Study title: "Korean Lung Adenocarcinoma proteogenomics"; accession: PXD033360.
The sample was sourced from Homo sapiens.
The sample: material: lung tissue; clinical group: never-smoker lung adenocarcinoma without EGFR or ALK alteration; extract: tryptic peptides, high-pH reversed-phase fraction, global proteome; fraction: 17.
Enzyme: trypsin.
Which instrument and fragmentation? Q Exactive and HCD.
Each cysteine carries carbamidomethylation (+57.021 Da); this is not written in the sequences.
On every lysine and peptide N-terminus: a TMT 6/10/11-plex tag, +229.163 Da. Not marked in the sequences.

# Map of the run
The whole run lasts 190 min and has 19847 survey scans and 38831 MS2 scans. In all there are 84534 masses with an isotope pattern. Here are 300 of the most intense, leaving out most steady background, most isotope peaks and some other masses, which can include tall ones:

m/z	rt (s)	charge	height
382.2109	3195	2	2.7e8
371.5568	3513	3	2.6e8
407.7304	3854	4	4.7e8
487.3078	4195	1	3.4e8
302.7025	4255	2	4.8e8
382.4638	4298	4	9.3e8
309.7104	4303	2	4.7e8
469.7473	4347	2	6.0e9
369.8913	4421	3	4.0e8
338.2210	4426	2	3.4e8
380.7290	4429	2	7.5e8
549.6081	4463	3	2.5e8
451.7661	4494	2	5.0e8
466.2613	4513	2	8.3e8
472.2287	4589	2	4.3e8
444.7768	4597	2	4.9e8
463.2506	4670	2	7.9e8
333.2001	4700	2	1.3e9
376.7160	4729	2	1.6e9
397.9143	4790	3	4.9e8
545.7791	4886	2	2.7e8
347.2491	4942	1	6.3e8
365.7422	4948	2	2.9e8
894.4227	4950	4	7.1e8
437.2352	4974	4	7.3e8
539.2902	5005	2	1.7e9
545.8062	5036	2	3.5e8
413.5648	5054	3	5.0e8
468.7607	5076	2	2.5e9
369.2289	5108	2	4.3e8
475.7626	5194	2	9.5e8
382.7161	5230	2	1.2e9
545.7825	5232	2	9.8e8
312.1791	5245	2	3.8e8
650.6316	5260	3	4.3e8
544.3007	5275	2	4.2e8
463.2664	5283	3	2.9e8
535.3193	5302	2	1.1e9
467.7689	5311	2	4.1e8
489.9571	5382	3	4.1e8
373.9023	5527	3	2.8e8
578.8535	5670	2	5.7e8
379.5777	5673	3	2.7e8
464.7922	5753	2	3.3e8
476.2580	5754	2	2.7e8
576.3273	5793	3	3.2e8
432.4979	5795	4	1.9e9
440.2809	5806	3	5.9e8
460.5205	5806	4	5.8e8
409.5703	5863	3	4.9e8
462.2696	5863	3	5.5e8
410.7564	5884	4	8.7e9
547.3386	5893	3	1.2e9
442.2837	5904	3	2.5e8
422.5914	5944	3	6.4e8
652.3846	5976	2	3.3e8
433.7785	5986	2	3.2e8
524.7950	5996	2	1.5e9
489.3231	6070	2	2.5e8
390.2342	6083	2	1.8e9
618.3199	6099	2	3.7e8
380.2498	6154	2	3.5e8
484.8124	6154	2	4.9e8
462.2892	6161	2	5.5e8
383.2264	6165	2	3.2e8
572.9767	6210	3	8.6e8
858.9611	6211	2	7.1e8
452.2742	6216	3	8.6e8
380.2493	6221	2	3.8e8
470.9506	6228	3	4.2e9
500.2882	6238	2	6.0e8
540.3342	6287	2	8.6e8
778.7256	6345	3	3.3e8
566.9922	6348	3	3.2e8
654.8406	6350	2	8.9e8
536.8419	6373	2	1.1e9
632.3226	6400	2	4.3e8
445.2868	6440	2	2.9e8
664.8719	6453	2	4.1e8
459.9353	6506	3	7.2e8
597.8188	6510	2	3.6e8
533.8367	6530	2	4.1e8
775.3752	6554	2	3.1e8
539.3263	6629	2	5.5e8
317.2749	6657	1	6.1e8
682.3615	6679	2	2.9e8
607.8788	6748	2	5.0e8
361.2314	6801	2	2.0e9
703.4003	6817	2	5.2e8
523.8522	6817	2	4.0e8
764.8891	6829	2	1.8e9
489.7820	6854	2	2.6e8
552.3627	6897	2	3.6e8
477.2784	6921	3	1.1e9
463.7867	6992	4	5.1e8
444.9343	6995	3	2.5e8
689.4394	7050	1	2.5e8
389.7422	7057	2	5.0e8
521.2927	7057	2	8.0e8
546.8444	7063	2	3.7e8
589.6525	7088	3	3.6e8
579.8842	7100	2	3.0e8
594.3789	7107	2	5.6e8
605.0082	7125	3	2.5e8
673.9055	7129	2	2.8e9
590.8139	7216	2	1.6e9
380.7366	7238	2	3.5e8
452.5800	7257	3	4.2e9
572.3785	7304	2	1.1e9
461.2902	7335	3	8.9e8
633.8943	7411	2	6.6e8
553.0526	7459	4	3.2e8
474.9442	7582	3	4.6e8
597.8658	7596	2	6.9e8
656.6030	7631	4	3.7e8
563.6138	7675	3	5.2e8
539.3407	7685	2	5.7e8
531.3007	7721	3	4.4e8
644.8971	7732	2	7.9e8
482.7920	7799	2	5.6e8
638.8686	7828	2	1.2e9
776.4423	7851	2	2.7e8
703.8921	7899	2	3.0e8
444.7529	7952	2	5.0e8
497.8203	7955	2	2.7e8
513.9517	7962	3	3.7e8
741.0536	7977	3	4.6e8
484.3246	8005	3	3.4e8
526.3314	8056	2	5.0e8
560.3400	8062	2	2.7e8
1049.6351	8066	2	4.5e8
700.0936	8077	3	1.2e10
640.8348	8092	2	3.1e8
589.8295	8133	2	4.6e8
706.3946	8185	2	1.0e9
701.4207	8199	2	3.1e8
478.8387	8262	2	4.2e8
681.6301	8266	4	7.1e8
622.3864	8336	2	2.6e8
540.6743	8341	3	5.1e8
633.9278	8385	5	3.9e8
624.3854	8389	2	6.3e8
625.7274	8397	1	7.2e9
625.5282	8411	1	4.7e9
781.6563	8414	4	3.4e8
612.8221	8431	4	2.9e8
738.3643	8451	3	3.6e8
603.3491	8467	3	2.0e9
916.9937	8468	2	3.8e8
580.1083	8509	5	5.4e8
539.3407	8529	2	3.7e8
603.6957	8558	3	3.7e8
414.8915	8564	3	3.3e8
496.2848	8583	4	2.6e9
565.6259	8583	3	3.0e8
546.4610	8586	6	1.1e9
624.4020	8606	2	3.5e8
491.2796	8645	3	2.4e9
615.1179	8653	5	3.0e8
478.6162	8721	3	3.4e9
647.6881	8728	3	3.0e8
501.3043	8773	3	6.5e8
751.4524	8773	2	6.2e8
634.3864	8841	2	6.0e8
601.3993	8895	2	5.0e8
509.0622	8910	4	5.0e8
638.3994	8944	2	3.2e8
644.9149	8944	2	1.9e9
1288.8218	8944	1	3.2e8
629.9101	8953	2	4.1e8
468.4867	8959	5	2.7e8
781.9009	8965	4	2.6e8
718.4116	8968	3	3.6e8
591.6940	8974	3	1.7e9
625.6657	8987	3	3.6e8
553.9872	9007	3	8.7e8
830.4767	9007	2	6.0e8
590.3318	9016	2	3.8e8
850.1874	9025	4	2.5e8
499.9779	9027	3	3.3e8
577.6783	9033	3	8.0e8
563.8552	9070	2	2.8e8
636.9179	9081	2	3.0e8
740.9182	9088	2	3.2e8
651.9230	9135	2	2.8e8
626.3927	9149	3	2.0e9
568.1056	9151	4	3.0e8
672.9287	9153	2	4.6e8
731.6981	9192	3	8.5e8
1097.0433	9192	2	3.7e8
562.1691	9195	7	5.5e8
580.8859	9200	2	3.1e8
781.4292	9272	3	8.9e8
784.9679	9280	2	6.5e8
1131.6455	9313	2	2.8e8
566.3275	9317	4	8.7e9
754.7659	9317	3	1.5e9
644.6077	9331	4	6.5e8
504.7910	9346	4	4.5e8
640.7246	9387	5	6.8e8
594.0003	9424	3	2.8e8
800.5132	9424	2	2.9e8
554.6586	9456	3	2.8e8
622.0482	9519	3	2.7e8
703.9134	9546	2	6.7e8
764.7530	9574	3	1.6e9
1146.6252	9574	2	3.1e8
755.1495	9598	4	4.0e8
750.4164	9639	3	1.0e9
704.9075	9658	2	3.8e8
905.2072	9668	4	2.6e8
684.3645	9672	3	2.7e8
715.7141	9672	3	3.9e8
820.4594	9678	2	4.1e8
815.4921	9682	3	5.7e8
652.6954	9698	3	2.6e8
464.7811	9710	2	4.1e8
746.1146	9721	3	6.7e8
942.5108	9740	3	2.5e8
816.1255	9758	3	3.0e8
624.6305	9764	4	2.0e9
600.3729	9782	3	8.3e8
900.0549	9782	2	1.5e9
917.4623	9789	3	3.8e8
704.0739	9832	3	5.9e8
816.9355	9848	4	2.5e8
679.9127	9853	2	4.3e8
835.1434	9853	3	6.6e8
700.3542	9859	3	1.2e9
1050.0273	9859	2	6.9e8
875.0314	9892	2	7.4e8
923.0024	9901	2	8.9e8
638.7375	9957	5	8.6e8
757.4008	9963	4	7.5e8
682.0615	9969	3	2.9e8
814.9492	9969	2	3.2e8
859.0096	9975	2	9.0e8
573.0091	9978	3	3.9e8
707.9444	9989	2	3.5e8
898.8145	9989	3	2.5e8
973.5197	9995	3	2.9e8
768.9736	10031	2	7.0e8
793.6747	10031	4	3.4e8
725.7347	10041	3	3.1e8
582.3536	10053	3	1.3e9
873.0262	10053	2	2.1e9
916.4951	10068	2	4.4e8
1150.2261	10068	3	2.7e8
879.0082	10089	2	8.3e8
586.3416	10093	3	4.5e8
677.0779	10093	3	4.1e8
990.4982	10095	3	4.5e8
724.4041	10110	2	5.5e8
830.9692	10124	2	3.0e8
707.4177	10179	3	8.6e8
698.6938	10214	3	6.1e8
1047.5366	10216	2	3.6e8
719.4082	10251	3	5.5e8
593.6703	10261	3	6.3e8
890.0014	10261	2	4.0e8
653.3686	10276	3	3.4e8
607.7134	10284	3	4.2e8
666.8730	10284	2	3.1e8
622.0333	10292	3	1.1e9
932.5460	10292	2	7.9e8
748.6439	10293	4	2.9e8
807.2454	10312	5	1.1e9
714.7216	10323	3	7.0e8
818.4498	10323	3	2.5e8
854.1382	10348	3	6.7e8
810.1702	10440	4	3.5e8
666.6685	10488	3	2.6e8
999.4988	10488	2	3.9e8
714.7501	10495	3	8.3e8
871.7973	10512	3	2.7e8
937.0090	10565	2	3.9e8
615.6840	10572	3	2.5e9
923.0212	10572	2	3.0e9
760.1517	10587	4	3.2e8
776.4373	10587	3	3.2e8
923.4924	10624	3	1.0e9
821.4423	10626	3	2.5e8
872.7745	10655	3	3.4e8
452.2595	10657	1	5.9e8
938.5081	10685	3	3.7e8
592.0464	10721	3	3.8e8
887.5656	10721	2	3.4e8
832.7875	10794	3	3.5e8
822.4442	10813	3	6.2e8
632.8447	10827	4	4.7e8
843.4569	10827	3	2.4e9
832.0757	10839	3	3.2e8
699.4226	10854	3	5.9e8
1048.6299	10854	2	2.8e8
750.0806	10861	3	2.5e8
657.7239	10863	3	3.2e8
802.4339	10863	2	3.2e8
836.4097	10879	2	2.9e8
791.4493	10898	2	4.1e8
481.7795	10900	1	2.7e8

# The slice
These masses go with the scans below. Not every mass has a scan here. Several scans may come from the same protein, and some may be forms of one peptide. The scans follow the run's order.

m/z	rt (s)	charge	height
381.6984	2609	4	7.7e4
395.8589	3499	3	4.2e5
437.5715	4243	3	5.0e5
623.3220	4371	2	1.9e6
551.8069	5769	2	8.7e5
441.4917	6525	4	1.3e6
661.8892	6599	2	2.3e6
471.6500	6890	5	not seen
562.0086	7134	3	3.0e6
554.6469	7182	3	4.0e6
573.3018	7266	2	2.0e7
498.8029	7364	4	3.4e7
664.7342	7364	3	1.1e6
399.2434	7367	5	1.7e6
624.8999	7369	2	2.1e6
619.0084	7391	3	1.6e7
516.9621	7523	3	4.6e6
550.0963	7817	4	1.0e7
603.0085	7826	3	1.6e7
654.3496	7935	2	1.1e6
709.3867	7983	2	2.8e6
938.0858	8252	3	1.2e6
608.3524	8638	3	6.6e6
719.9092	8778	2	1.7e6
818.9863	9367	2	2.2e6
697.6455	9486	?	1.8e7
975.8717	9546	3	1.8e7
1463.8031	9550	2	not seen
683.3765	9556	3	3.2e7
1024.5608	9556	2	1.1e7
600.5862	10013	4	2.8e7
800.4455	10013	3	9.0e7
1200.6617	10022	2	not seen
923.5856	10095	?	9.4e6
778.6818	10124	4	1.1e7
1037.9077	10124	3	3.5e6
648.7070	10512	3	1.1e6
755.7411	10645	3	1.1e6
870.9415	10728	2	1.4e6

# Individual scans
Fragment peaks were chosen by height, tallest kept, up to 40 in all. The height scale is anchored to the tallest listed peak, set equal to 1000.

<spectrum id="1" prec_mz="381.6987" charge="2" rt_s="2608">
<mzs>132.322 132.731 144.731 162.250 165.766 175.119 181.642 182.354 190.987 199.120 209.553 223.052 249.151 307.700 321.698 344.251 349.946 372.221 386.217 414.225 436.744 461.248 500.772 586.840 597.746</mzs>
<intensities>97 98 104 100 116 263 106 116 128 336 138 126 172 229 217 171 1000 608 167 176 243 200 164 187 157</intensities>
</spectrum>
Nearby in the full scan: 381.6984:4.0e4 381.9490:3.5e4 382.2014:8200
Candidates, best first: not identified

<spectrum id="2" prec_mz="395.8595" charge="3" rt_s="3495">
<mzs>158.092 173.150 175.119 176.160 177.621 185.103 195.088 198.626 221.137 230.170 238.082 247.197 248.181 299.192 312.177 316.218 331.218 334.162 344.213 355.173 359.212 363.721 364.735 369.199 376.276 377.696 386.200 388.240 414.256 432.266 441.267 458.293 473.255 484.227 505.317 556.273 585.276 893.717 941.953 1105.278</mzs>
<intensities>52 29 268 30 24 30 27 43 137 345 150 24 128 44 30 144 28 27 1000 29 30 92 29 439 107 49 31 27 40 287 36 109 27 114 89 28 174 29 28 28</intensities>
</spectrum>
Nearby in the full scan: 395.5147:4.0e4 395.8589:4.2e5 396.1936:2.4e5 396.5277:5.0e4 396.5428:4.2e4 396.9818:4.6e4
Candidates, best first:
#1 NPCTDGHR [confident, 99%]
From: Stabilin-1 (STAB1, Q9NY15)
Interpreted peaks: 344.21 b1 | 369.20 y3 | 230.17 intact tag | 175.12 y1 | 585.28 y5 | 316.22 a1 | 484.23 y4 | 158.09 y1-NH3 | 441.27 b2 | 312.18 y2 | 185.10 y3++ | 195.09 int(GH)

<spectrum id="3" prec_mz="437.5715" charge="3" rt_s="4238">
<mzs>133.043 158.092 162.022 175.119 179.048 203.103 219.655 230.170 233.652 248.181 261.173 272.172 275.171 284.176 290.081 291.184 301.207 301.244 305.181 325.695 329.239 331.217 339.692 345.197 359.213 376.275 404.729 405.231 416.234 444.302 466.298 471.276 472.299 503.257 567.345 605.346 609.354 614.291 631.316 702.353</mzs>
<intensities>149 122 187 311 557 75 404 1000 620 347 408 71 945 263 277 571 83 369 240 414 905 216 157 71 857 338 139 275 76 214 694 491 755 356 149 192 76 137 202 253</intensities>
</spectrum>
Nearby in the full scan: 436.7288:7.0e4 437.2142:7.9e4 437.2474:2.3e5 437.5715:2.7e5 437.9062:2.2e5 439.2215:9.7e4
Candidates, best first:
#1 ELHAQAQER [confident, 99%]
From: IQ calmodulin-binding motif-containing protein 1 (IQCB1, Q15051)
Interpreted peaks: 230.17 intact tag | 359.21 b1 | 472.30 b2 | 503.26 y4 | 175.12 y1 | 702.35 y6 | 305.18 b3++ | 331.22 a1 | 444.30 a2 | 631.32 y5 | 404.73 b5++ | 614.29 y5-NH3 | 158.09 y1-NH3 | 609.35 b3

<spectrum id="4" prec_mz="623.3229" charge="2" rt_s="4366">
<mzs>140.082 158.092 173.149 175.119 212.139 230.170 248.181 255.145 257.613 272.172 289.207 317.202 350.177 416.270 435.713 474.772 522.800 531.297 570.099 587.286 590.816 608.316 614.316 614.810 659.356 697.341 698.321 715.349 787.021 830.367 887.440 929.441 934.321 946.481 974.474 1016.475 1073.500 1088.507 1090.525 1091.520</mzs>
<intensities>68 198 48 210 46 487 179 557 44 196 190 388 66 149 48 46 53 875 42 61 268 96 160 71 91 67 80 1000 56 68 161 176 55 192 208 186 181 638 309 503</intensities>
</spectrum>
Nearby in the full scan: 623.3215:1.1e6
Candidates, best first:
#1 SVDQGGGGSPR [confident, 99%]
From: Ubiquitin carboxyl-terminal hydrolase 24 (USP24, Q9UPU5)
Interpreted peaks: 715.35 y8 | 531.30 b3 | 255.15 y2-NH3 | 230.17 intact tag | 317.20 b1 | 175.12 y1 | 974.47 b9 | 158.09 y1-NH3 | 272.17 y2 | 946.48 a9 | 289.21 a1 | 929.44 y10 | 887.44 b8 | 614.32 p-H2O++ | 416.27 b2 | 659.36 b4 | 698.32 y8-NH3 | 614.81 p-NH3++ | 830.37 y9 | 697.34 y8-H2O | 587.29 y7

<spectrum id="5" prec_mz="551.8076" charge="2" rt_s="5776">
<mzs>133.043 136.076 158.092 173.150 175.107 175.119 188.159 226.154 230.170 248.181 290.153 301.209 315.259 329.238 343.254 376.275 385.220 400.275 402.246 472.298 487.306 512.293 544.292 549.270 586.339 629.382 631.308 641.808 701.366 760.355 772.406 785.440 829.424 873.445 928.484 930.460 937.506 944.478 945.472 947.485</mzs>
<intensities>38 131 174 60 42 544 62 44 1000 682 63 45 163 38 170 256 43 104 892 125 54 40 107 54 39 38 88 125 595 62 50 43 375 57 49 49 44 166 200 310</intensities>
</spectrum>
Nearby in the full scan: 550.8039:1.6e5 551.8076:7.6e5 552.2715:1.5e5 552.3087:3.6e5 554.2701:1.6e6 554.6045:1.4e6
Candidates, best first:
#1 IQ(deam)NDAGVR [confident, 99%]
From: Far upstream element-binding protein 3 (FUBP3, Q96I24) (or a close relative)
Interpreted peaks: 230.17 intact tag | 402.25 y4 | 701.37 b4 | 175.12 y1 | 829.42 b6 | 158.09 y1-NH3 | 343.25 b1 | 315.26 a1 | 472.30 b2 | 760.36 y7 | 772.41 b5 | 928.48 b7 | 385.22 y4-NH3 | 586.34 b3

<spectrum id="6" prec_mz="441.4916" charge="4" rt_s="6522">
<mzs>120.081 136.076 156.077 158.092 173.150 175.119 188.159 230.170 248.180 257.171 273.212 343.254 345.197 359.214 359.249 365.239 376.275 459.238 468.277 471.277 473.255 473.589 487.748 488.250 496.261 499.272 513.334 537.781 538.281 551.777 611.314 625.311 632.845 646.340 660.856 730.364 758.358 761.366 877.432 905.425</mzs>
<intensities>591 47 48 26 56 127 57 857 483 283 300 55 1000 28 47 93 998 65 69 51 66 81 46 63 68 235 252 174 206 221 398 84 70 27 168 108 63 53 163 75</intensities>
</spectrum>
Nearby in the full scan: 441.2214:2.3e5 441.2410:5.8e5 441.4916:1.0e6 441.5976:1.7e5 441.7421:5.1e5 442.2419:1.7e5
Candidates, best first:
#1 DPGFDRGQFHK via the M+1 peak [confident, 99%]
From: Phosphatidylinositol 4-kinase type 2-alpha (PI4K2A, Q9BTU6)
Interpreted peaks: 345.20 b1 | 376.28 y1 | 230.17 intact tag | 120.08 immonium F | 257.17 y2++ | 513.33 y2 | 499.27 b3 | 551.78 b8++ | 660.86 y9++ | 625.31 b9++ | 473.59 y10+++ M+1 | 473.26 y10+++ | 459.24 b6++ | 488.25 b7++ M+1 | 761.37 b5 | 471.28 a3 | 359.25 y1-NH3 | 487.75 b7++ | 646.34 b4

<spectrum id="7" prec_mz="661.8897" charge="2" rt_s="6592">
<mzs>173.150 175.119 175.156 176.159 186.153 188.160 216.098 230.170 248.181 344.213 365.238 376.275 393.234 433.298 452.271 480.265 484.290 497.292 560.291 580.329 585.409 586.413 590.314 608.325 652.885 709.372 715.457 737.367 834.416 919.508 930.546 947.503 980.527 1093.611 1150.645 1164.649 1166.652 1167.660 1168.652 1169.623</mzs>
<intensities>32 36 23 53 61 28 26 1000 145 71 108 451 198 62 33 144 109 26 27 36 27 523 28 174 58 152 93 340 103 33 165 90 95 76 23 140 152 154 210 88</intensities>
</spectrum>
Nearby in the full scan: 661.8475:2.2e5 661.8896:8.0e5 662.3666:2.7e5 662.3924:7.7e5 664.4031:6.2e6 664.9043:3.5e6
Candidates, best first:
#1 YSQEPIK [confident, 99%]
From: U3 small nucleolar RNA-associated protein 15 homolog (UTP15, Q8TED0)
Interpreted peaks: 230.17 intact tag | 586.41 y3 | 376.28 y1 | 737.37 b4 | 393.23 b1 | 608.33 b3 | 930.55 y6 | 709.37 a4 | 480.27 b2 | 365.24 a1 | 834.42 b5 | 715.46 y4 | 947.50 b6 | 652.89 p-H2O++ | 580.33 a3 | 452.27 a2 | 919.51 a6 | 590.31 b3-H2O | 216.10 int(SQ)

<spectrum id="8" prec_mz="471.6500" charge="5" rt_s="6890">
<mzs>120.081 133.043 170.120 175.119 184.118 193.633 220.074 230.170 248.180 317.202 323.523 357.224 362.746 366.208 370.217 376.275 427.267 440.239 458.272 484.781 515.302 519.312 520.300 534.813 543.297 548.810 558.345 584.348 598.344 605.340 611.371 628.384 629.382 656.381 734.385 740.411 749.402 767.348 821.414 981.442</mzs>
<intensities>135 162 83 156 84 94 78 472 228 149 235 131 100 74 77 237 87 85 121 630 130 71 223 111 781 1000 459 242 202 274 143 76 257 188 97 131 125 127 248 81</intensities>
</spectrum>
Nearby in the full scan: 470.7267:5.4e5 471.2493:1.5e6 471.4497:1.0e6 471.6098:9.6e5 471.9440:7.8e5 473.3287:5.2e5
Candidates, best first:
#1 HKEDAGVICSEFM(ox)SLR via the M+1 peak [probable, 90%]
From: Scavenger receptor cysteine-rich type 1 protein M130 (CD163, Q86VB7)
Interpreted peaks: 548.81 b6++ | 484.78 b4++ | 230.17 intact tag | 605.34 y5-CH4SO | 821.41 y7-CH4SO | 323.52 b4+++ | 520.30 b5++ | 598.34 b7++ | 133.04 immonium C(cam) | 175.12 y1 | 120.08 immonium F | 357.22 y3-H2O | 458.27 y4-CH4SO | 362.75 b2++ | 734.39 y6-CH4SO | 427.27 b3++ | 184.12 b1++ | 981.44 y8-CH4SO | 366.21 b6+++

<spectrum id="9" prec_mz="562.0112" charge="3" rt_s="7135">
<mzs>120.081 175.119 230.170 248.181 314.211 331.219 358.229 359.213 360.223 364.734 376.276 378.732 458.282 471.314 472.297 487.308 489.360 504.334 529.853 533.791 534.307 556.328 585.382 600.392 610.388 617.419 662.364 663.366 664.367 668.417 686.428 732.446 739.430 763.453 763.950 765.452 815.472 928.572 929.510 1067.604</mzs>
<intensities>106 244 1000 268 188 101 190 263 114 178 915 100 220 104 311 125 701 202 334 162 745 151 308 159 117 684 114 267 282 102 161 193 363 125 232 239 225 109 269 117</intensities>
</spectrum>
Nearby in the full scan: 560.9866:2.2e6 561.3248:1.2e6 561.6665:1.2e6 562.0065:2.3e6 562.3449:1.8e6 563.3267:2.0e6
Candidates, best first:
#1 QIREPVDLQK [confident, 99%]
From: Zinc finger protein 148 (ZNF148, Q9UQR1)
Interpreted peaks: 230.17 intact tag | 376.28 y1 | 534.31 b7++ | 617.42 y3 | 739.43 b4-NH3 | 504.33 y2 | 732.45 y4 | 358.23 b1 | 314.21 b3++ | 600.39 y3-NH3 | 487.31 y2-NH3 | 610.39 b3-NH3 | 1067.60 b7 | 928.57 y6 | 471.31 b2 | 378.73 b4++

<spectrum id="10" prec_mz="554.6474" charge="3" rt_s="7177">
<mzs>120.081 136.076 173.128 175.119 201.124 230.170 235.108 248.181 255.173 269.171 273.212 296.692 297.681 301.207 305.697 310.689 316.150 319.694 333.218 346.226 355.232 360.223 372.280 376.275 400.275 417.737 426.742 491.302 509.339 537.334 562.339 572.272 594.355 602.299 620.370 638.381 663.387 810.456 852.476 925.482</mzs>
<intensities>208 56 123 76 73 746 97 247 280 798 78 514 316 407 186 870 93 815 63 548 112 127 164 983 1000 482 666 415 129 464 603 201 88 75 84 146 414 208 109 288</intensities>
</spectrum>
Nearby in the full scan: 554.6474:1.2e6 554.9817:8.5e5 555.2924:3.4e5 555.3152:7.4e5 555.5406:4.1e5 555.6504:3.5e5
Candidates, best first:
#1 AVHTVDFTADK [confident, 99%]
From: U3 small nucleolar RNA-associated protein 15 homolog (UTP15, Q8TED0)
Interpreted peaks: 400.28 b2 | 376.28 y1 | 310.69 b4-H2O++ | 319.69 b4++ | 269.17 b3++ | 230.17 intact tag | 426.74 b6++ | 562.34 y3 | 417.74 b6-H2O++ | 537.33 b3 | 491.30 y2 | 663.39 y4 | 301.21 b1 | 925.48 y6 | 810.46 y5 | 120.08 immonium F | 372.28 a2 | 638.38 b4 | 509.34 a3 | 360.22 b5-H2O++ | 173.13 int(TV-CO) | 852.48 b6 | 316.15 int(TVD) | 620.37 b4-H2O | 273.21 a1 | 201.12 int(TV)

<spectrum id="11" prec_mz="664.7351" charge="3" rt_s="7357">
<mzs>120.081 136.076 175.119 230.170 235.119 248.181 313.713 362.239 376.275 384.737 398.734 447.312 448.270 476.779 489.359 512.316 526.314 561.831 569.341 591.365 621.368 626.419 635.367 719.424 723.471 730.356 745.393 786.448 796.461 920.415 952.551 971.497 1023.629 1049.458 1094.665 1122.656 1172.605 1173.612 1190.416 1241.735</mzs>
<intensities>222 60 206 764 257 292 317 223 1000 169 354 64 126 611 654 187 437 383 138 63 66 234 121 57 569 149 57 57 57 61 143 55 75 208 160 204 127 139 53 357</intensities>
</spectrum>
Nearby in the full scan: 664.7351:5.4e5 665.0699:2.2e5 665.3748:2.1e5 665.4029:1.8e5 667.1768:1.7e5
Candidates, best first:
#1 RANPQVGVAFPHIK [confident, 99%]
From: X-ray repair cross-complementing protein 5 (XRCC5, P13010)
Interpreted peaks: 376.28 y1 | 230.17 intact tag | 489.36 y2 | 476.78 b7++ | 723.47 y4 | 526.31 b8++ | 561.83 b9++ | 398.73 b5++ | 313.71 y3++ | 235.12 int(PH) | 626.42 y3 | 362.24 y4++ | 120.08 immonium F | 1122.66 b9 | 512.32 y7-NH3++ | 1094.67 a9 | 952.55 b7 | 448.27 b6++ | 635.37 b10++ | 796.46 b5

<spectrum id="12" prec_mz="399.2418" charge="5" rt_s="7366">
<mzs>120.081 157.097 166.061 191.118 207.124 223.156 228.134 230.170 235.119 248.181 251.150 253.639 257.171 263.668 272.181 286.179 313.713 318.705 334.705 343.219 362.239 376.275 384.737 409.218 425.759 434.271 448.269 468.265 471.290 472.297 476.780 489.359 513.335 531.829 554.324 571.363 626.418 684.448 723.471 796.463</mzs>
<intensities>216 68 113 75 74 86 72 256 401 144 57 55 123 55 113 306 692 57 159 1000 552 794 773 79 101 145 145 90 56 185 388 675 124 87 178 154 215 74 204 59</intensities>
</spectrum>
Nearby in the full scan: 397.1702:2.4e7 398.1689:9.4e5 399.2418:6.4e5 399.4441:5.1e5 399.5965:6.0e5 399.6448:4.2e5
The same neutral mass as scan 11, at another charge and at about the same time. The peaks in common include that scan's b6++, b7++, y1, y2, y3, y3++, y4 and y4++.
Candidates, best first:
#1 RANPQVGVAFPHIK [probable, 90%]
From: X-ray repair cross-complementing protein 5 (XRCC5, P13010)
Interpreted peaks: 376.28 y1 | 313.71 y3++ | 489.36 y2 | 362.24 y4++ | 235.12 int(PH) | 476.78 b7++ | 286.18 b3++ | 230.17 intact tag | 120.08 immonium F | 626.42 y3 | 723.47 y4 | 554.32 b3-NH3 | 334.71 b4++ | 448.27 b6++ | 468.27 b7-NH3++ | 223.16 int(HI-CO) | 207.12 int(PH-CO) | 228.13 int(QV) | 157.10 int(VG) | 796.46 b5 | 251.15 int(HI) | 471.29 y6++

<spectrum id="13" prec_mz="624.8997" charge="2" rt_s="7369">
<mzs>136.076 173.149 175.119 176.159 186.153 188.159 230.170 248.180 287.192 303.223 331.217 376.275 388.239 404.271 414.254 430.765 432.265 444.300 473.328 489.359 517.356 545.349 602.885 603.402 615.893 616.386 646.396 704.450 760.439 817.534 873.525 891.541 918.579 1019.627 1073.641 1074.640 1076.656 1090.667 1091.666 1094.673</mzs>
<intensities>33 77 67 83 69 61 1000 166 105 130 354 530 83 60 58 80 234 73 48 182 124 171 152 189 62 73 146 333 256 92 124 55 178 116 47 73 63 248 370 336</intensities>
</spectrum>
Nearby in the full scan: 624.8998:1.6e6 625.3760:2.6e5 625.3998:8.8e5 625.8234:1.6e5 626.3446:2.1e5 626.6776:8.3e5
Candidates, best first:
#1 TTITNLK [confident, 99%]
From: Kinesin-like protein KIF16B (KIF16B, Q96L93)
Interpreted peaks: 230.17 intact tag | 376.28 y1 | 331.22 b1 | 704.45 y4 | 760.44 b5 | 432.27 b2 | 603.40 y3 | 489.36 y2 | 918.58 y6 | 545.35 b3 | 646.40 b4 | 303.22 a1 | 873.53 b6 | 517.36 a3 | 817.53 y5 | 616.39 p-NH3++ | 615.89 p-H2O++ | 404.27 a2 | 414.25 b2-H2O

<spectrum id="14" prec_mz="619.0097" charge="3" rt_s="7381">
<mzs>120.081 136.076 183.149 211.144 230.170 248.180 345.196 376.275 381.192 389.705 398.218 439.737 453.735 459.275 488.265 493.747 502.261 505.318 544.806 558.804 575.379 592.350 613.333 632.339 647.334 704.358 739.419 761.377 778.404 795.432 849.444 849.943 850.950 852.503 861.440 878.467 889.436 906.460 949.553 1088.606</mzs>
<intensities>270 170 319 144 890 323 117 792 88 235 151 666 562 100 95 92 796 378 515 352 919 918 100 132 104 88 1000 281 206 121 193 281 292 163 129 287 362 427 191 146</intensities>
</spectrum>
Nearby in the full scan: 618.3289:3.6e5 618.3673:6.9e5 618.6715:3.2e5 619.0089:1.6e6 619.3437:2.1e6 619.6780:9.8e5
Candidates, best first:
#1 DRYGGQPLFSEK [confident, 99%]
From: Heterogeneous nuclear ribonucleoprotein U-like protein 2 (HNRNPUL2, Q1KMD3)
Interpreted peaks: 739.42 y4 | 592.35 y3 | 230.17 intact tag | 502.26 b7++ | 376.28 y1 | 453.74 b6++ | 906.46 b6 | 505.32 y2 | 889.44 b6-NH3 | 558.80 b8++ | 183.15 int(PL-CO) | 878.47 a6 | 761.38 b5-NH3 | 120.08 immonium F | 389.71 b5++ | 778.40 b5 | 949.55 y6 | 136.08 immonium Y | 852.50 y5 | 211.14 int(PL) | 632.34 b9++ | 345.20 b1 | 647.33 b3-NH3 | 613.33 p-NH3+++ | 493.75 b7-NH3++ | 704.36 b4-NH3 | 381.19 b5-NH3++

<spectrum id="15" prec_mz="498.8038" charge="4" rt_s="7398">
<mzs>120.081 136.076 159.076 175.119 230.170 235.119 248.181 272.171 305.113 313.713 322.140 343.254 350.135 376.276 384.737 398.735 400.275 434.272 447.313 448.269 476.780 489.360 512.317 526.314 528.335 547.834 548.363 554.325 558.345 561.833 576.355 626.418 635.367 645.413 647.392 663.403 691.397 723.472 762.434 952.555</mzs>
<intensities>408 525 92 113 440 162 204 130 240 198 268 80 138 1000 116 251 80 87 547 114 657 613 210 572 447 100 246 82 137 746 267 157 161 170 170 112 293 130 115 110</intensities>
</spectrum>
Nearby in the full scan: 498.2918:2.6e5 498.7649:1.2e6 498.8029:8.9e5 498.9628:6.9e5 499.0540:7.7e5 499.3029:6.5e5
Same neutral mass as scan 11, at another charge. The peaks in common include that scan's b8++, b9++, b10++, y1, y2, y3, y3++ and y4.
Candidates, best first:
#1 RANPQVGVAFPHIK [confident, 99%]
From: X-ray repair cross-complementing protein 5 (XRCC5, P13010)
Interpreted peaks: 376.28 y1 | 561.83 b9++ | 476.78 b7++ | 489.36 y2 | 526.31 b8++ | 230.17 intact tag | 120.08 immonium F | 398.74 b5++ | 512.32 y7-NH3++ | 313.71 y3++ | 235.12 int(PH) | 635.37 b10++ | 626.42 y3 | 723.47 y4 | 448.27 b6++ | 952.56 b7 | 554.33 b3-NH3

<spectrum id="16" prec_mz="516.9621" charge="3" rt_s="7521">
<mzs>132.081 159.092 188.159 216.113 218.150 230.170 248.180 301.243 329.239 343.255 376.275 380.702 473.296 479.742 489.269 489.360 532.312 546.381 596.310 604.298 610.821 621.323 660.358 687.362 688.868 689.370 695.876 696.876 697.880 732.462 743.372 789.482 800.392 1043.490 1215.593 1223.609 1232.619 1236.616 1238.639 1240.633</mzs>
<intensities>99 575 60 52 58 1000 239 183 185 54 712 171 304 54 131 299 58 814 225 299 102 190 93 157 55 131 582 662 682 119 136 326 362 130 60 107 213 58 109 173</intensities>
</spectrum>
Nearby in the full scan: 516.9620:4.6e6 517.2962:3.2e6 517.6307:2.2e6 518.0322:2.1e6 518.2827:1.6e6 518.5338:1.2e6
Candidates, best first:
#1 VCDRGWGLK [confident, 99%]
From: Scavenger receptor cysteine-rich type 1 protein M130 (CD163, Q86VB7)
Interpreted peaks: 230.17 intact tag | 546.38 y3 | 376.28 y1 | 159.09 immonium W | 800.39 b5-NH3 | 789.48 y5 | 473.30 y6++ | 489.36 y2 | 604.30 b3 | 329.24 b1 | 301.24 a1 | 380.70 b4++ | 743.37 b4-NH3 | 489.27 b2 | 1043.49 b7-NH3 | 732.46 y4 | 610.82 y8++

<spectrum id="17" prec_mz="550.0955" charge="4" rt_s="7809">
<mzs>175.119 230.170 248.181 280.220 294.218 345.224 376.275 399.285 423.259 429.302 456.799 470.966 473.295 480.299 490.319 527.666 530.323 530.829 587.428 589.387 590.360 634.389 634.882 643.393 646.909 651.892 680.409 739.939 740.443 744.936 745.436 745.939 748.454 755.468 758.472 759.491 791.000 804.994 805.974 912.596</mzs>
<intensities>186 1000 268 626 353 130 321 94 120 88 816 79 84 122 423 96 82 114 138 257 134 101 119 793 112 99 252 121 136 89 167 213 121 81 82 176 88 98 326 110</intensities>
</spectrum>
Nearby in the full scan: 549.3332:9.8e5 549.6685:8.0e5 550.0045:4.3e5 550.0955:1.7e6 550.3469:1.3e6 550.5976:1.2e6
Candidates, best first:
#1 KPIDQRLEGIVNK [confident, 99%]
From: 26S proteasome non-ATPase regulatory subunit 1 (PSMD1, Q99460)
Interpreted peaks: 230.17 intact tag | 456.80 b4++ | 643.39 y9++ | 490.32 y2 | 294.22 b1++ | 805.97 y12++ | 376.28 y1 | 589.39 y3 | 759.49 y5 | 587.43 b1 | 740.44 b9-NH3++ M+1 | 590.36 b6-NH3++ | 480.30 b8+++ | 748.45 b9++ | 739.94 b9-NH3++ | 634.88 y9-NH3++ | 646.91 b7-NH3++ | 912.60 b4 | 634.39 y9-H2O++ | 804.99 b10++ | 399.29 b3++ | 473.30 y2-NH3

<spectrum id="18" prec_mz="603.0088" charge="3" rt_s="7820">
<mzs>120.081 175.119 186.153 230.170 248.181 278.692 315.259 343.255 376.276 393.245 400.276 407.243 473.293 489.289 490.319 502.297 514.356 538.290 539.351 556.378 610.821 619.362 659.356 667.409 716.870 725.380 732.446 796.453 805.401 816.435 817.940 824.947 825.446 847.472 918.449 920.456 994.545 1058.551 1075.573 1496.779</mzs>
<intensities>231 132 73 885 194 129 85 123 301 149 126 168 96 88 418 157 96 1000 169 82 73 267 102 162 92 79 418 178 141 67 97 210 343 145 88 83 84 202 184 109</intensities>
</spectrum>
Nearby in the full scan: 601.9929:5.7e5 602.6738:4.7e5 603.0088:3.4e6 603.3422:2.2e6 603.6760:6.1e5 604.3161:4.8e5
Candidates, best first:
#1 LGRQEFDLENK [confident, 99%]
From: Phosphoglucomutase-like protein 5 (PGM5, Q15124)
Interpreted peaks: 538.29 b7++ | 230.17 intact tag | 490.32 y2 | 732.45 y4 | 376.28 y1 | 619.36 y3 | 120.08 immonium F | 1058.55 b7-NH3 | 1075.57 b7 | 796.45 b5-NH3 | 539.35 b3-NH3 | 407.24 b5++ | 667.41 b4-NH3 | 847.47 y5 | 278.69 b3++ | 400.28 b2 | 343.26 b1 | 659.36 b9++ | 473.29 y2-NH3 | 315.26 a1 | 994.55 y6 | 556.38 b3

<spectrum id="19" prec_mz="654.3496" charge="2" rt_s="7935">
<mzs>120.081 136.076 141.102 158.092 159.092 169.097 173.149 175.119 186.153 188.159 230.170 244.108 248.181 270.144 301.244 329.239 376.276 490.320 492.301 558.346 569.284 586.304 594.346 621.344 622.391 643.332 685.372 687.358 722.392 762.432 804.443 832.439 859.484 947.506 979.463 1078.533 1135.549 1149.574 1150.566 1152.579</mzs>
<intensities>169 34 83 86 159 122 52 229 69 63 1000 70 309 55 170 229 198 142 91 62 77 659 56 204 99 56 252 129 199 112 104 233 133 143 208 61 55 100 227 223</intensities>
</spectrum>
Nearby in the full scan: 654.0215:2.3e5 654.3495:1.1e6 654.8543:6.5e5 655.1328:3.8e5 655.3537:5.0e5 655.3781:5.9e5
Candidates, best first:
#1 VYETPAGWR [confident, 99%]
From: Phosphoglucomutase-like protein 5 (PGM5, Q15124)
Interpreted peaks: 230.17 intact tag | 586.30 y5 | 175.12 y1 | 329.24 b1 | 979.46 y8 | 621.34 b3 | 722.39 b4 | 301.24 a1 | 159.09 immonium W | 947.51 b7 | 687.36 y6 | 492.30 b2 | 158.09 y1-NH3 | 569.28 y5-NH3 | 270.14 int(TPA) | 136.08 immonium Y

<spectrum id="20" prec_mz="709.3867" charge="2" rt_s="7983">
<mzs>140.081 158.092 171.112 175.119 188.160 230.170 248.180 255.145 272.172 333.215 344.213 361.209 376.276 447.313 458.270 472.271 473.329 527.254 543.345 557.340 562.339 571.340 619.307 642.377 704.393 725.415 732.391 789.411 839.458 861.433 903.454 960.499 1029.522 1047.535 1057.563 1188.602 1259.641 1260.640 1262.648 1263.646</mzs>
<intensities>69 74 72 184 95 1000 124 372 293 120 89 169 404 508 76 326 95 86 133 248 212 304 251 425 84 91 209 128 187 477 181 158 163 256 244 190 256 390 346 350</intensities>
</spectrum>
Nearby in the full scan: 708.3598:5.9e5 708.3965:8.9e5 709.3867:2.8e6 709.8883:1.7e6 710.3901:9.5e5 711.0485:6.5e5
Candidates, best first:
#1 MGGGSIEVSVPR [confident, 99%]
From: Far upstream element-binding protein 3 (FUBP3, Q96I24)
Interpreted peaks: 230.17 intact tag | 861.43 b7 | 255.15 y2-NH3 | 272.17 y2 | 1047.54 b9 | 619.31 b5 | 557.34 y5 | 1057.56 y11 | 732.39 b6 | 175.12 y1 | 361.21 b1 | 1029.52 b9-H2O | 960.50 b8 | 333.22 a1 | 704.39 a6 | 458.27 y4 | 158.09 y1-NH3

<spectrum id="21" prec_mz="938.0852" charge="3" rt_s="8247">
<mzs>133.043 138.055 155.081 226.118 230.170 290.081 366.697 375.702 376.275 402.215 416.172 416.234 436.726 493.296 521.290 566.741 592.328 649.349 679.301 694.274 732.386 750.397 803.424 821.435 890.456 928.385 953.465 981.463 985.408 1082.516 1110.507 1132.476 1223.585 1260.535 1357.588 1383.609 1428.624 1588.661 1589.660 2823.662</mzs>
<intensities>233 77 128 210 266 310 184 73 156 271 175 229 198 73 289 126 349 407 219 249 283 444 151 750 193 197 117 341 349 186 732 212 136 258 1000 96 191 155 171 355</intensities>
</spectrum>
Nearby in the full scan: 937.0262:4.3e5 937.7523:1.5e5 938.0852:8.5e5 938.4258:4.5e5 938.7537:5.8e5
Candidates, best first:
#1 SGFAGTACELCAPGAFGPHCQACR via the M+1 peak [confident, 99%]
From: Stabilin-1 (STAB1, Q9NY15)
Interpreted peaks: 1357.59 y12 | 821.44 b7 | 1110.51 b9 | 750.40 b6 | 649.35 b5 | 592.33 b4 | 985.41 y8 | 981.46 b8 | 290.08 int(CE) | 521.29 b3 | 732.39 b6-H2O | 230.17 intact tag | 1260.54 y11 | 694.27 y5 | 133.04 immonium C(cam) | 679.30 y12++ | 1132.48 y9 | 226.12 int(APG) | 928.39 y7 | 1428.62 y13 | 1082.52 a9 | 416.17 y6++ | 1589.66 y14 M+1 | 1588.66 y14 | 803.42 b7-H2O | 1223.59 b10 | 155.08 int(PG) | 566.74 y9++ | 953.47 a8 | 1383.61 b11 | 493.30 a3

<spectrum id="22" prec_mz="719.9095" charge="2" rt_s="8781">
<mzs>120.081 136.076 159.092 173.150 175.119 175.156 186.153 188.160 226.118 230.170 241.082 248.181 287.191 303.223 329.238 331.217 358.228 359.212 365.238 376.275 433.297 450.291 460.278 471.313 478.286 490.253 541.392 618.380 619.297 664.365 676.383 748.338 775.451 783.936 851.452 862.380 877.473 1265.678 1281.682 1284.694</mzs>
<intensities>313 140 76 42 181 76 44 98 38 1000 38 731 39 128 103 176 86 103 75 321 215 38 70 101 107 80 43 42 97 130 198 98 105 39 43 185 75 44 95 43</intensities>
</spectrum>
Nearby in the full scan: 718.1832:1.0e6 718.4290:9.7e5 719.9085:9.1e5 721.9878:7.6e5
Candidates, best first:
#1 TFWVNEGK [confident, 99%]
From: Obscurin-like protein 1 (OBSL1, O75147)
Interpreted peaks: 230.17 intact tag | 376.28 y1 | 120.08 immonium F | 433.30 y2 | 676.38 y4 | 331.22 b1 | 664.37 b3 | 303.22 a1 | 478.29 b2 | 775.45 y5 | 159.09 immonium W | 877.47 b5 | 460.28 b2-H2O | 450.29 a2

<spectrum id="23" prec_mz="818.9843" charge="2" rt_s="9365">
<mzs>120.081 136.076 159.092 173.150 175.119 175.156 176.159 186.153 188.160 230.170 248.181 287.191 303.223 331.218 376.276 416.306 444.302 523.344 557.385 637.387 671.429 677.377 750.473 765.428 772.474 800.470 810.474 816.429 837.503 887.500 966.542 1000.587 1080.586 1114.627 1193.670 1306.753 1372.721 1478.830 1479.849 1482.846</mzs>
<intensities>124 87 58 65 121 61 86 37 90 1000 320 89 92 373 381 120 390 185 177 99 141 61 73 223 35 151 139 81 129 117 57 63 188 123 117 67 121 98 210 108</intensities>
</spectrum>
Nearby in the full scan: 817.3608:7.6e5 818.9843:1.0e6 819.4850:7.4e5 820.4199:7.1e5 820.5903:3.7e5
Candidates, best first:
#1 TIINESLNFK [confident, 99%]
From: Leucine-rich repeat serine/threonine-protein kinase 2 (LRRK2, Q5S007)
Interpreted peaks: 230.17 intact tag | 444.30 b2 | 376.28 y1 | 331.22 b1 | 1080.59 y7 | 523.34 y2 | 557.39 b3 | 800.47 b5 | 671.43 b4 | 810.47 p-NH3++ | 837.50 y5 | 120.08 immonium F | 1114.63 b8 | 416.31 a2 | 1193.67 y8 | 887.50 b6 | 637.39 y3 | 303.22 a1 | 750.47 y4 | 1306.75 y9 | 1000.59 b7 | 966.54 y6 | 772.47 a5

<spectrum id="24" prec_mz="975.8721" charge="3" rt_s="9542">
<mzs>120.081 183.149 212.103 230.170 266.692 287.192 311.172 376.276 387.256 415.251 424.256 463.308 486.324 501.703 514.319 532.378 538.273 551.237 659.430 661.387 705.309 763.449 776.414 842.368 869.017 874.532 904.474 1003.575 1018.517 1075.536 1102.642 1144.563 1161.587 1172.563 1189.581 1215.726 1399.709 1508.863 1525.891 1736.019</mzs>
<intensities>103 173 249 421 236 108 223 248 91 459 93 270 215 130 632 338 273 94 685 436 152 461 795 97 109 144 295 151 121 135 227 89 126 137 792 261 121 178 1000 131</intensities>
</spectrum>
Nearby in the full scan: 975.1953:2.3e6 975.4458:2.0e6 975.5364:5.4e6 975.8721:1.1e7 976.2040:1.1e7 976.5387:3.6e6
Candidates, best first:
#1 GQVFDQNGNPLPNVIVEVQDRK via the M+1 peak [confident, 99%]
From: Carboxypeptidase M (CPM, P14384)
Interpreted peaks: 1525.89 y11 | 776.41 b5 | 1189.58 b9 | 514.32 b3 | 763.45 y11++ | 415.25 b2 | 661.39 b4 | 230.17 intact tag | 532.38 y2 | 904.47 b6 | 1215.73 y8 | 212.10 int(NP) | 376.28 y1 | 266.69 y2++ | 1102.64 y7 | 311.17 int(PNV) | 486.32 a3 | 1508.86 y11-NH3 | 1003.58 y6 | 874.53 y5 | 1172.56 b9-NH3 | 1075.54 b8 | 1736.02 y13 | 1161.59 a9 | 1018.52 b7 | 1399.71 b11 | 287.19 b1 | 120.08 immonium F | 424.26 int(LPNV) | 387.26 a2

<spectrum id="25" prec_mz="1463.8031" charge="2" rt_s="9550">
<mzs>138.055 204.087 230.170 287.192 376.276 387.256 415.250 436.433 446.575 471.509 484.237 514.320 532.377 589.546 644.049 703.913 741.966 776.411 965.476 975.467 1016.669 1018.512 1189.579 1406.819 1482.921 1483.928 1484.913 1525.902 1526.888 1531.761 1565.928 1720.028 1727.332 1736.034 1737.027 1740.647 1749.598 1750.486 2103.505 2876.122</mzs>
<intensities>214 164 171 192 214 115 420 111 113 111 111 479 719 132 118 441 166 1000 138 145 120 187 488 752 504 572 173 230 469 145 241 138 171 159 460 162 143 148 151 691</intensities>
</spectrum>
Candidates, best first:
#1 GQVFDQNGNPLPNVIVEVQDRK via the M+2 peak [probable, 85%]
From: Carboxypeptidase M (CPM, P14384)
Interpreted peaks: 776.41 b5 | 532.38 y2 | 1189.58 b9 | 514.32 b3 | 1737.03 y13 M+1 | 415.25 b2 | 1525.90 y11 | 376.28 y1 | 287.19 b1 | 1018.51 b7 | 230.17 intact tag | 1736.03 y13 | 387.26 a2

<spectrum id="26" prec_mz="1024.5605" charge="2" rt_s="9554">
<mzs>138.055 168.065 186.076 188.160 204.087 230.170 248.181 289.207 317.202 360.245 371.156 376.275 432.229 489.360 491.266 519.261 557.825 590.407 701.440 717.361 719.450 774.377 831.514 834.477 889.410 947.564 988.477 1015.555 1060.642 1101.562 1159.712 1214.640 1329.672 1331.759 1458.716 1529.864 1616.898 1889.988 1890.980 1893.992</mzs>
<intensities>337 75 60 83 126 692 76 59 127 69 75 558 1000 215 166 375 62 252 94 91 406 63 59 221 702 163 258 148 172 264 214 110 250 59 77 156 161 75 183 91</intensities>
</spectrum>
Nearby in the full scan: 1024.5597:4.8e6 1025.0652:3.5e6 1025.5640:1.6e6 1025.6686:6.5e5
Candidates, best first:
#1 SDSPTGDVLLDETLK [confident, 99%]
From: Golgi phosphoprotein 3-like (GOLPH3L, Q9H4A5)
Interpreted peaks: 432.23 b2 | 889.41 b7 | 230.17 intact tag | 376.28 y1 | 719.45 y4 | 519.26 b3 | 1101.56 b9 | 988.48 b8 | 590.41 y3 | 1329.67 b11 | 834.48 y5 | 489.36 y2 | 1159.71 y8 | 1060.64 y7 | 491.27 a3 | 947.56 y6 | 1616.90 y13 | 1529.86 y12 | 1015.56 p-H2O++ | 317.20 b1 | 1214.64 b10 | 701.44 y4-H2O | 717.36 b5 | 1458.72 b12 | 371.16 int(PTGD) | 774.38 b6 | 1331.76 y10 | 289.21 a1

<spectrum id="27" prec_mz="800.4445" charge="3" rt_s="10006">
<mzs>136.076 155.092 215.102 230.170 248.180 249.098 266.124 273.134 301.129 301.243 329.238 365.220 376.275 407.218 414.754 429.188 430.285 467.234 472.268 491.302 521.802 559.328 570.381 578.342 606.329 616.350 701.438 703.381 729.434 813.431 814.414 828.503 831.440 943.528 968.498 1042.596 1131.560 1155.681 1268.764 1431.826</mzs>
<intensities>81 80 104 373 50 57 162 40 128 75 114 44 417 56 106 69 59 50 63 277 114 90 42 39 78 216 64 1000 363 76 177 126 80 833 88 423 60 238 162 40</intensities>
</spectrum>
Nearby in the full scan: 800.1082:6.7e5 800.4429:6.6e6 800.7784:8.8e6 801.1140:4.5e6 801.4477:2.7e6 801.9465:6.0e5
Candidates, best first:
#1 VTEGLVDVILYHQPDDK [confident, 99%]
From: Heterogeneous nuclear ribonucleoprotein R (HNRNPR, O43390)
Interpreted peaks: 703.38 y4 | 943.53 b7 | 1042.60 b8 | 376.28 y1 | 230.17 intact tag | 729.43 b5 | 491.30 y2 | 1155.68 b9 | 616.35 b4 | 814.41 y5-NH3 | 266.12 int(HQ) | 1268.76 b10 | 301.13 int(YH) | 828.50 b6 | 329.24 b1 | 215.10 int(VD) | 559.33 b3 | 968.50 y6 | 136.08 immonium Y | 831.44 y5 | 606.33 y3 | 813.43 y5-H2O | 301.24 a1 | 429.19 int(YHQ) | 701.44 a5 | 1131.56 y7 | 430.29 b2 | 407.22 y5-H2O++ | 1431.83 b11 | 273.13 int(YH-CO)

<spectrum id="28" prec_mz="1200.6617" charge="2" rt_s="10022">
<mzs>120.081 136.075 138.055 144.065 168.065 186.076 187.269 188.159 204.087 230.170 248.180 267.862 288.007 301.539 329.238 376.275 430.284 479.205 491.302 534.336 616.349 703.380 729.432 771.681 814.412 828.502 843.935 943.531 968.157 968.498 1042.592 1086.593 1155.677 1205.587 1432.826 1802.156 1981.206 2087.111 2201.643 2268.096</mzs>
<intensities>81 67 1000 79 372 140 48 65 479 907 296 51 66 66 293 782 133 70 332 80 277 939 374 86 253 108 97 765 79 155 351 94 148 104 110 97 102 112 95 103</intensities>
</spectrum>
Candidates, best first:
#1 VTEGLVDVILYHQPDDK via the M+1 peak [confident, 99%]
From: Heterogeneous nuclear ribonucleoprotein R (HNRNPR, O43390)
Interpreted peaks: 703.38 y4 | 230.17 intact tag | 376.28 y1 | 943.53 b7 | 729.43 b5 | 1042.59 b8 | 491.30 y2 | 329.24 b1 | 616.35 b4 | 814.41 y5-NH3 | 968.50 y6 | 1155.68 b9 | 430.28 b2 | 828.50 b6 | 136.08 immonium Y

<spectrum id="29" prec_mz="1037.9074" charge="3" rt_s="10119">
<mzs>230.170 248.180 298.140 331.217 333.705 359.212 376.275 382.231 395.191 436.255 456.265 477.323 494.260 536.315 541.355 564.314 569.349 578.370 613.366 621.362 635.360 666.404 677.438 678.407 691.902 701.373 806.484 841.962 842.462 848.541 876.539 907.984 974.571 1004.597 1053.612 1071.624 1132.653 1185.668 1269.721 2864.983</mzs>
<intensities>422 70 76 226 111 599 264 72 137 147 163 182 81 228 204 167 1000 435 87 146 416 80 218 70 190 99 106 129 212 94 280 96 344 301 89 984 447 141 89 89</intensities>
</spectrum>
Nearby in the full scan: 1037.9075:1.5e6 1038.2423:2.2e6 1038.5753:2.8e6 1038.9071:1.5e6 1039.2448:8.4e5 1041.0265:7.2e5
Candidates, best first:
#1 EPLPPIQQHIWNMLNPPAEVTTK [confident, 99%]
From: X-ray repair cross-complementing protein 5 (XRCC5, P13010)
Interpreted peaks: 569.35 b3 | 1071.62 y8 | 359.21 b1 | 1132.65 b8 | 578.37 y3 | 230.17 intact tag | 635.36 b9++ | 974.57 y7 | 1004.60 b7 | 876.54 b6 | 376.28 y1 | 536.32 y8++ | 331.22 a1 | 677.44 y4 | 842.46 b12++ M+1 | 541.36 a3 | 691.90 b10++ | 477.32 y2 | 564.31 int(PPIQQ) | 456.27 b2 | 436.26 int(PPIQ) | 1185.67 y9 | 395.19 int(PPAE) | 841.96 b12++ | 806.48 y5 | 701.37 int(PPIQQH) | 848.54 a6 | 1269.72 b9 | 1053.61 y8-H2O | 494.26 int(PPAEV) | 666.40 b4 | 298.14 int(PAE)

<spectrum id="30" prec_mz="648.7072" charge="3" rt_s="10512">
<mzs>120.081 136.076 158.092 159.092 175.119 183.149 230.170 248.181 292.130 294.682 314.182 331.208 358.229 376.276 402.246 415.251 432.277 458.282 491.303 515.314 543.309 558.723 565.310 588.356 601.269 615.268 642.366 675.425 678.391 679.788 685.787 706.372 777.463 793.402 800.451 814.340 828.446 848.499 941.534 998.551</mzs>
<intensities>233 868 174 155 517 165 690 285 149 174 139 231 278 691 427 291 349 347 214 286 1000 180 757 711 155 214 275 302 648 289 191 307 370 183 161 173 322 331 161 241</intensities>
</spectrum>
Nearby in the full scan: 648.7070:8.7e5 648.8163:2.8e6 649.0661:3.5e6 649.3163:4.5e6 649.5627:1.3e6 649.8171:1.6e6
Candidates, best first:
#1 VEPSWLGPLFPDK via the M+1 peak [confident, 99%]
From: Leucine-rich repeat serine/threonine-protein kinase 2 (LRRK2, Q5S007)
Interpreted peaks: 588.36 y3 | 376.28 y1 | 230.17 intact tag | 458.28 b2 | 828.45 b5 | 642.37 b4 | 998.55 b7 | 120.08 immonium F | 491.30 y2 | 294.68 y3++ | 800.45 a5 | 941.53 b6 | 159.09 immonium W

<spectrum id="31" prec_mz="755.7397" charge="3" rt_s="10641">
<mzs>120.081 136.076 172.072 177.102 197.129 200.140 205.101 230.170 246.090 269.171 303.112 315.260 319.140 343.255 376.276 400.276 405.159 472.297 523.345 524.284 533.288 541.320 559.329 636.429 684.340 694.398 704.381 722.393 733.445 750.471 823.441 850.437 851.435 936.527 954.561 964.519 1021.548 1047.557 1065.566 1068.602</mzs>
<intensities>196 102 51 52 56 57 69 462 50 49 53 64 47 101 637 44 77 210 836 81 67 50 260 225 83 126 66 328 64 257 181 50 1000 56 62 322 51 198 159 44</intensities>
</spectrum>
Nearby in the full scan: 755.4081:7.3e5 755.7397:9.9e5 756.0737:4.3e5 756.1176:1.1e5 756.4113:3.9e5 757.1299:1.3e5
Candidates, best first:
#1 LESYEITMNGFNLFK via the M+1 peak [confident, 99%]
From: Ubiquitin carboxyl-terminal hydrolase 24 (USP24, Q9UPU5)
Interpreted peaks: 851.44 b5 | 523.35 y2 | 376.28 y1 | 230.17 intact tag | 722.39 b4 | 964.52 b6 | 559.33 b3 | 750.47 y4 | 636.43 y3 | 472.30 b2 | 1047.56 b7-H2O | 120.08 immonium F | 823.44 a5 | 1065.57 b7 | 694.40 a4 | 136.08 immonium Y | 343.26 b1 | 704.38 b4-H2O | 733.45 y4-NH3 | 315.26 a1 | 954.56 y6 | 936.53 a6 | 303.11 int(MNG) | 172.07 int(NG) | 246.09 int(MN) | 541.32 b3-H2O | 319.14 int(NGF) | 1068.60 y7

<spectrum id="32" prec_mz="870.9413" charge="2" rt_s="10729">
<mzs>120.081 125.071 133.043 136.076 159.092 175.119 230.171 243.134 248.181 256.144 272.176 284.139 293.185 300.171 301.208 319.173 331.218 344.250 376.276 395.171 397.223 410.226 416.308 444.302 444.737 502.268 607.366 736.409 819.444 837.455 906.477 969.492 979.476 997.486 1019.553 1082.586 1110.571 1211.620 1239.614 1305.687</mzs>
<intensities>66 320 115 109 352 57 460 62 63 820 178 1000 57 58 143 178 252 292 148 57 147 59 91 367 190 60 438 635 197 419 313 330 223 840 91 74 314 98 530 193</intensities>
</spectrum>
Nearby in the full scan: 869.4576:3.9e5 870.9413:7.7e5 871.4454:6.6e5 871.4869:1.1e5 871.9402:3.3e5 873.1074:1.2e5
Candidates, best first:
#1 TLYETCIEPWLS [confident, 99%]
From: Lysosomal thioesterase PPT2 (PPT2, Q9UMR5)
Interpreted peaks: 284.14 int(PW) | 997.49 b6 | 256.14 int(PW-CO) | 736.41 b4 | 1239.61 b8 | 230.17 intact tag | 607.37 b3 | 837.46 b5 | 444.30 b2 | 159.09 immonium W | 969.49 a6 | 1110.57 b7 | 331.22 b1 | 979.48 b6-H2O | 819.44 b5-H2O | 272.18 int(WL-CO) | 397.22 int(PWL) | 133.04 immonium C(cam) | 136.08 immonium Y | 1211.62 a8 | 416.31 a2 | 243.13 int(IE) | 502.27 y4 | 300.17 int(WL)

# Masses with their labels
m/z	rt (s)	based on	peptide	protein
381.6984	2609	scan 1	unlabelled	-
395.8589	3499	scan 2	NPCTDGHR	STAB1
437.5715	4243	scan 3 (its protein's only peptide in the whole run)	ELHAQAQER	IQCB1 (rests on one peptide)
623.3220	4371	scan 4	SVDQGGGGSPR	USP24
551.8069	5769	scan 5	IQ(deam)NDAGVR	FUBP3 (or a close relative)
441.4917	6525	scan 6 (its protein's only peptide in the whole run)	DPGFDRGQFHK via the M+1 peak	PI4K2A (rests on one peptide)
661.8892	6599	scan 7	YSQEPIK	UTP15
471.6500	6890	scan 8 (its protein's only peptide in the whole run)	HKEDAGVICSEFM(ox)SLR via the M+1 peak	CD163 (rests on one peptide)
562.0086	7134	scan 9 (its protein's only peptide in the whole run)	QIREPVDLQK	ZNF148 (rests on one peptide)
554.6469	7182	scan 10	AVHTVDFTADK	UTP15
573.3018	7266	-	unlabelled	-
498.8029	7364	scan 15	RANPQVGVAFPHIK	XRCC5
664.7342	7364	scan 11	RANPQVGVAFPHIK	XRCC5
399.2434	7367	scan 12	RANPQVGVAFPHIK	XRCC5
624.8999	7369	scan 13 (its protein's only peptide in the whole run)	TTITNLK	KIF16B (rests on one peptide)
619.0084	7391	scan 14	DRYGGQPLFSEK	HNRNPUL2
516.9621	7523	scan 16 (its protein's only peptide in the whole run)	VCDRGWGLK	CD163 (rests on one peptide)
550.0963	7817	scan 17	KPIDQRLEGIVNK	PSMD1
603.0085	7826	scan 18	LGRQEFDLENK	PGM5
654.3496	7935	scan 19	VYETPAGWR	PGM5
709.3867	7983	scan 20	MGGGSIEVSVPR	FUBP3
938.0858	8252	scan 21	SGFAGTACELCAPGAFGPHCQACR via the M+1 peak	STAB1
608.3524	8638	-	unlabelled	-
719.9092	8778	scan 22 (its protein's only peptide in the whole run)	TFWVNEGK	OBSL1 (rests on one peptide)
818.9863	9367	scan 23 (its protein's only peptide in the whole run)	TIINESLNFK	LRRK2 (rests on one peptide)
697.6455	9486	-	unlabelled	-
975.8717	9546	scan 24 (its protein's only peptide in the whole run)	GQVFDQNGNPLPNVIVEVQDRK via the M+1 peak	CPM (rests on one peptide)
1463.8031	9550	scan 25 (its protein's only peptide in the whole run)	GQVFDQNGNPLPNVIVEVQDRK via the M+2 peak	CPM (rests on one peptide)
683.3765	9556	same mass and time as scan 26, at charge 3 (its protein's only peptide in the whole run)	SDSPTGDVLLDETLK	GOLPH3L (rests on one peptide)
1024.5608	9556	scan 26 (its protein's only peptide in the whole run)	SDSPTGDVLLDETLK	GOLPH3L (rests on one peptide)
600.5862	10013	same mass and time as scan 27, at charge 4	VTEGLVDVILYHQPDDK	HNRNPR
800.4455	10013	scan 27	VTEGLVDVILYHQPDDK	HNRNPR
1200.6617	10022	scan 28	VTEGLVDVILYHQPDDK via the M+1 peak	HNRNPR
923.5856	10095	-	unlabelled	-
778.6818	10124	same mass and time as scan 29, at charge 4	EPLPPIQQHIWNMLNPPAEVTTK	XRCC5
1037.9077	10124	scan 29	EPLPPIQQHIWNMLNPPAEVTTK	XRCC5
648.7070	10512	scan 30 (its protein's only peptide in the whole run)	VEPSWLGPLFPDK via the M+1 peak	LRRK2 (rests on one peptide)
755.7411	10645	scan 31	LESYEITMNGFNLFK via the M+1 peak	USP24
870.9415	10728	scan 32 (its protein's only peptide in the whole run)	TLYETCIEPWLS	PPT2 (rests on one peptide)

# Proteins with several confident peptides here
- Scans 2 and 21: 2 peptides of Stabilin-1 (STAB1, Q9NY15). These scans cover residues 1999-2022 and 2134-2141 of its 2570 residues.
- Scans 4 and 31: 2 peptides of Ubiquitin carboxyl-terminal hydrolase 24 (USP24, Q9UPU5). These scans cover residues 779-793 and 1935-1945 of its 2620 residues.
- Scans 5 and 20: 2 peptides of Far upstream element-binding protein 3 (FUBP3, Q96I24). These scans cover residues 251-262 and 279-286 of its 572 residues. 1 of the peptides could also come from a close relative.
- Scans 7 and 10: 2 peptides of U3 small nucleolar RNA-associated protein 15 homolog (UTP15, Q8TED0). These scans cover residues 68-74 and 124-134 of its 518 residues.
- Scans 8 and 16: 2 peptides of Scavenger receptor cysteine-rich type 1 protein M130 (CD163, Q86VB7). These scans cover residues 397-405 and 810-825 of its 1156 residues.
- Scans 11, 12, 15 and 29: 2 peptides of X-ray repair cross-complementing protein 5 (XRCC5, P13010). These scans cover residues 400-413 and 503-525 of its 732 residues.
- Scans 18 and 19: 2 peptides of Phosphoglucomutase-like protein 5 (PGM5, Q15124). These scans cover residues 175-185 and 357-365 of its 567 residues.
- Scans 23 and 30: 2 peptides of Leucine-rich repeat serine/threonine-protein kinase 2 (LRRK2, Q5S007). These scans cover residues 813-825 and 1503-1512 of its 2527 residues.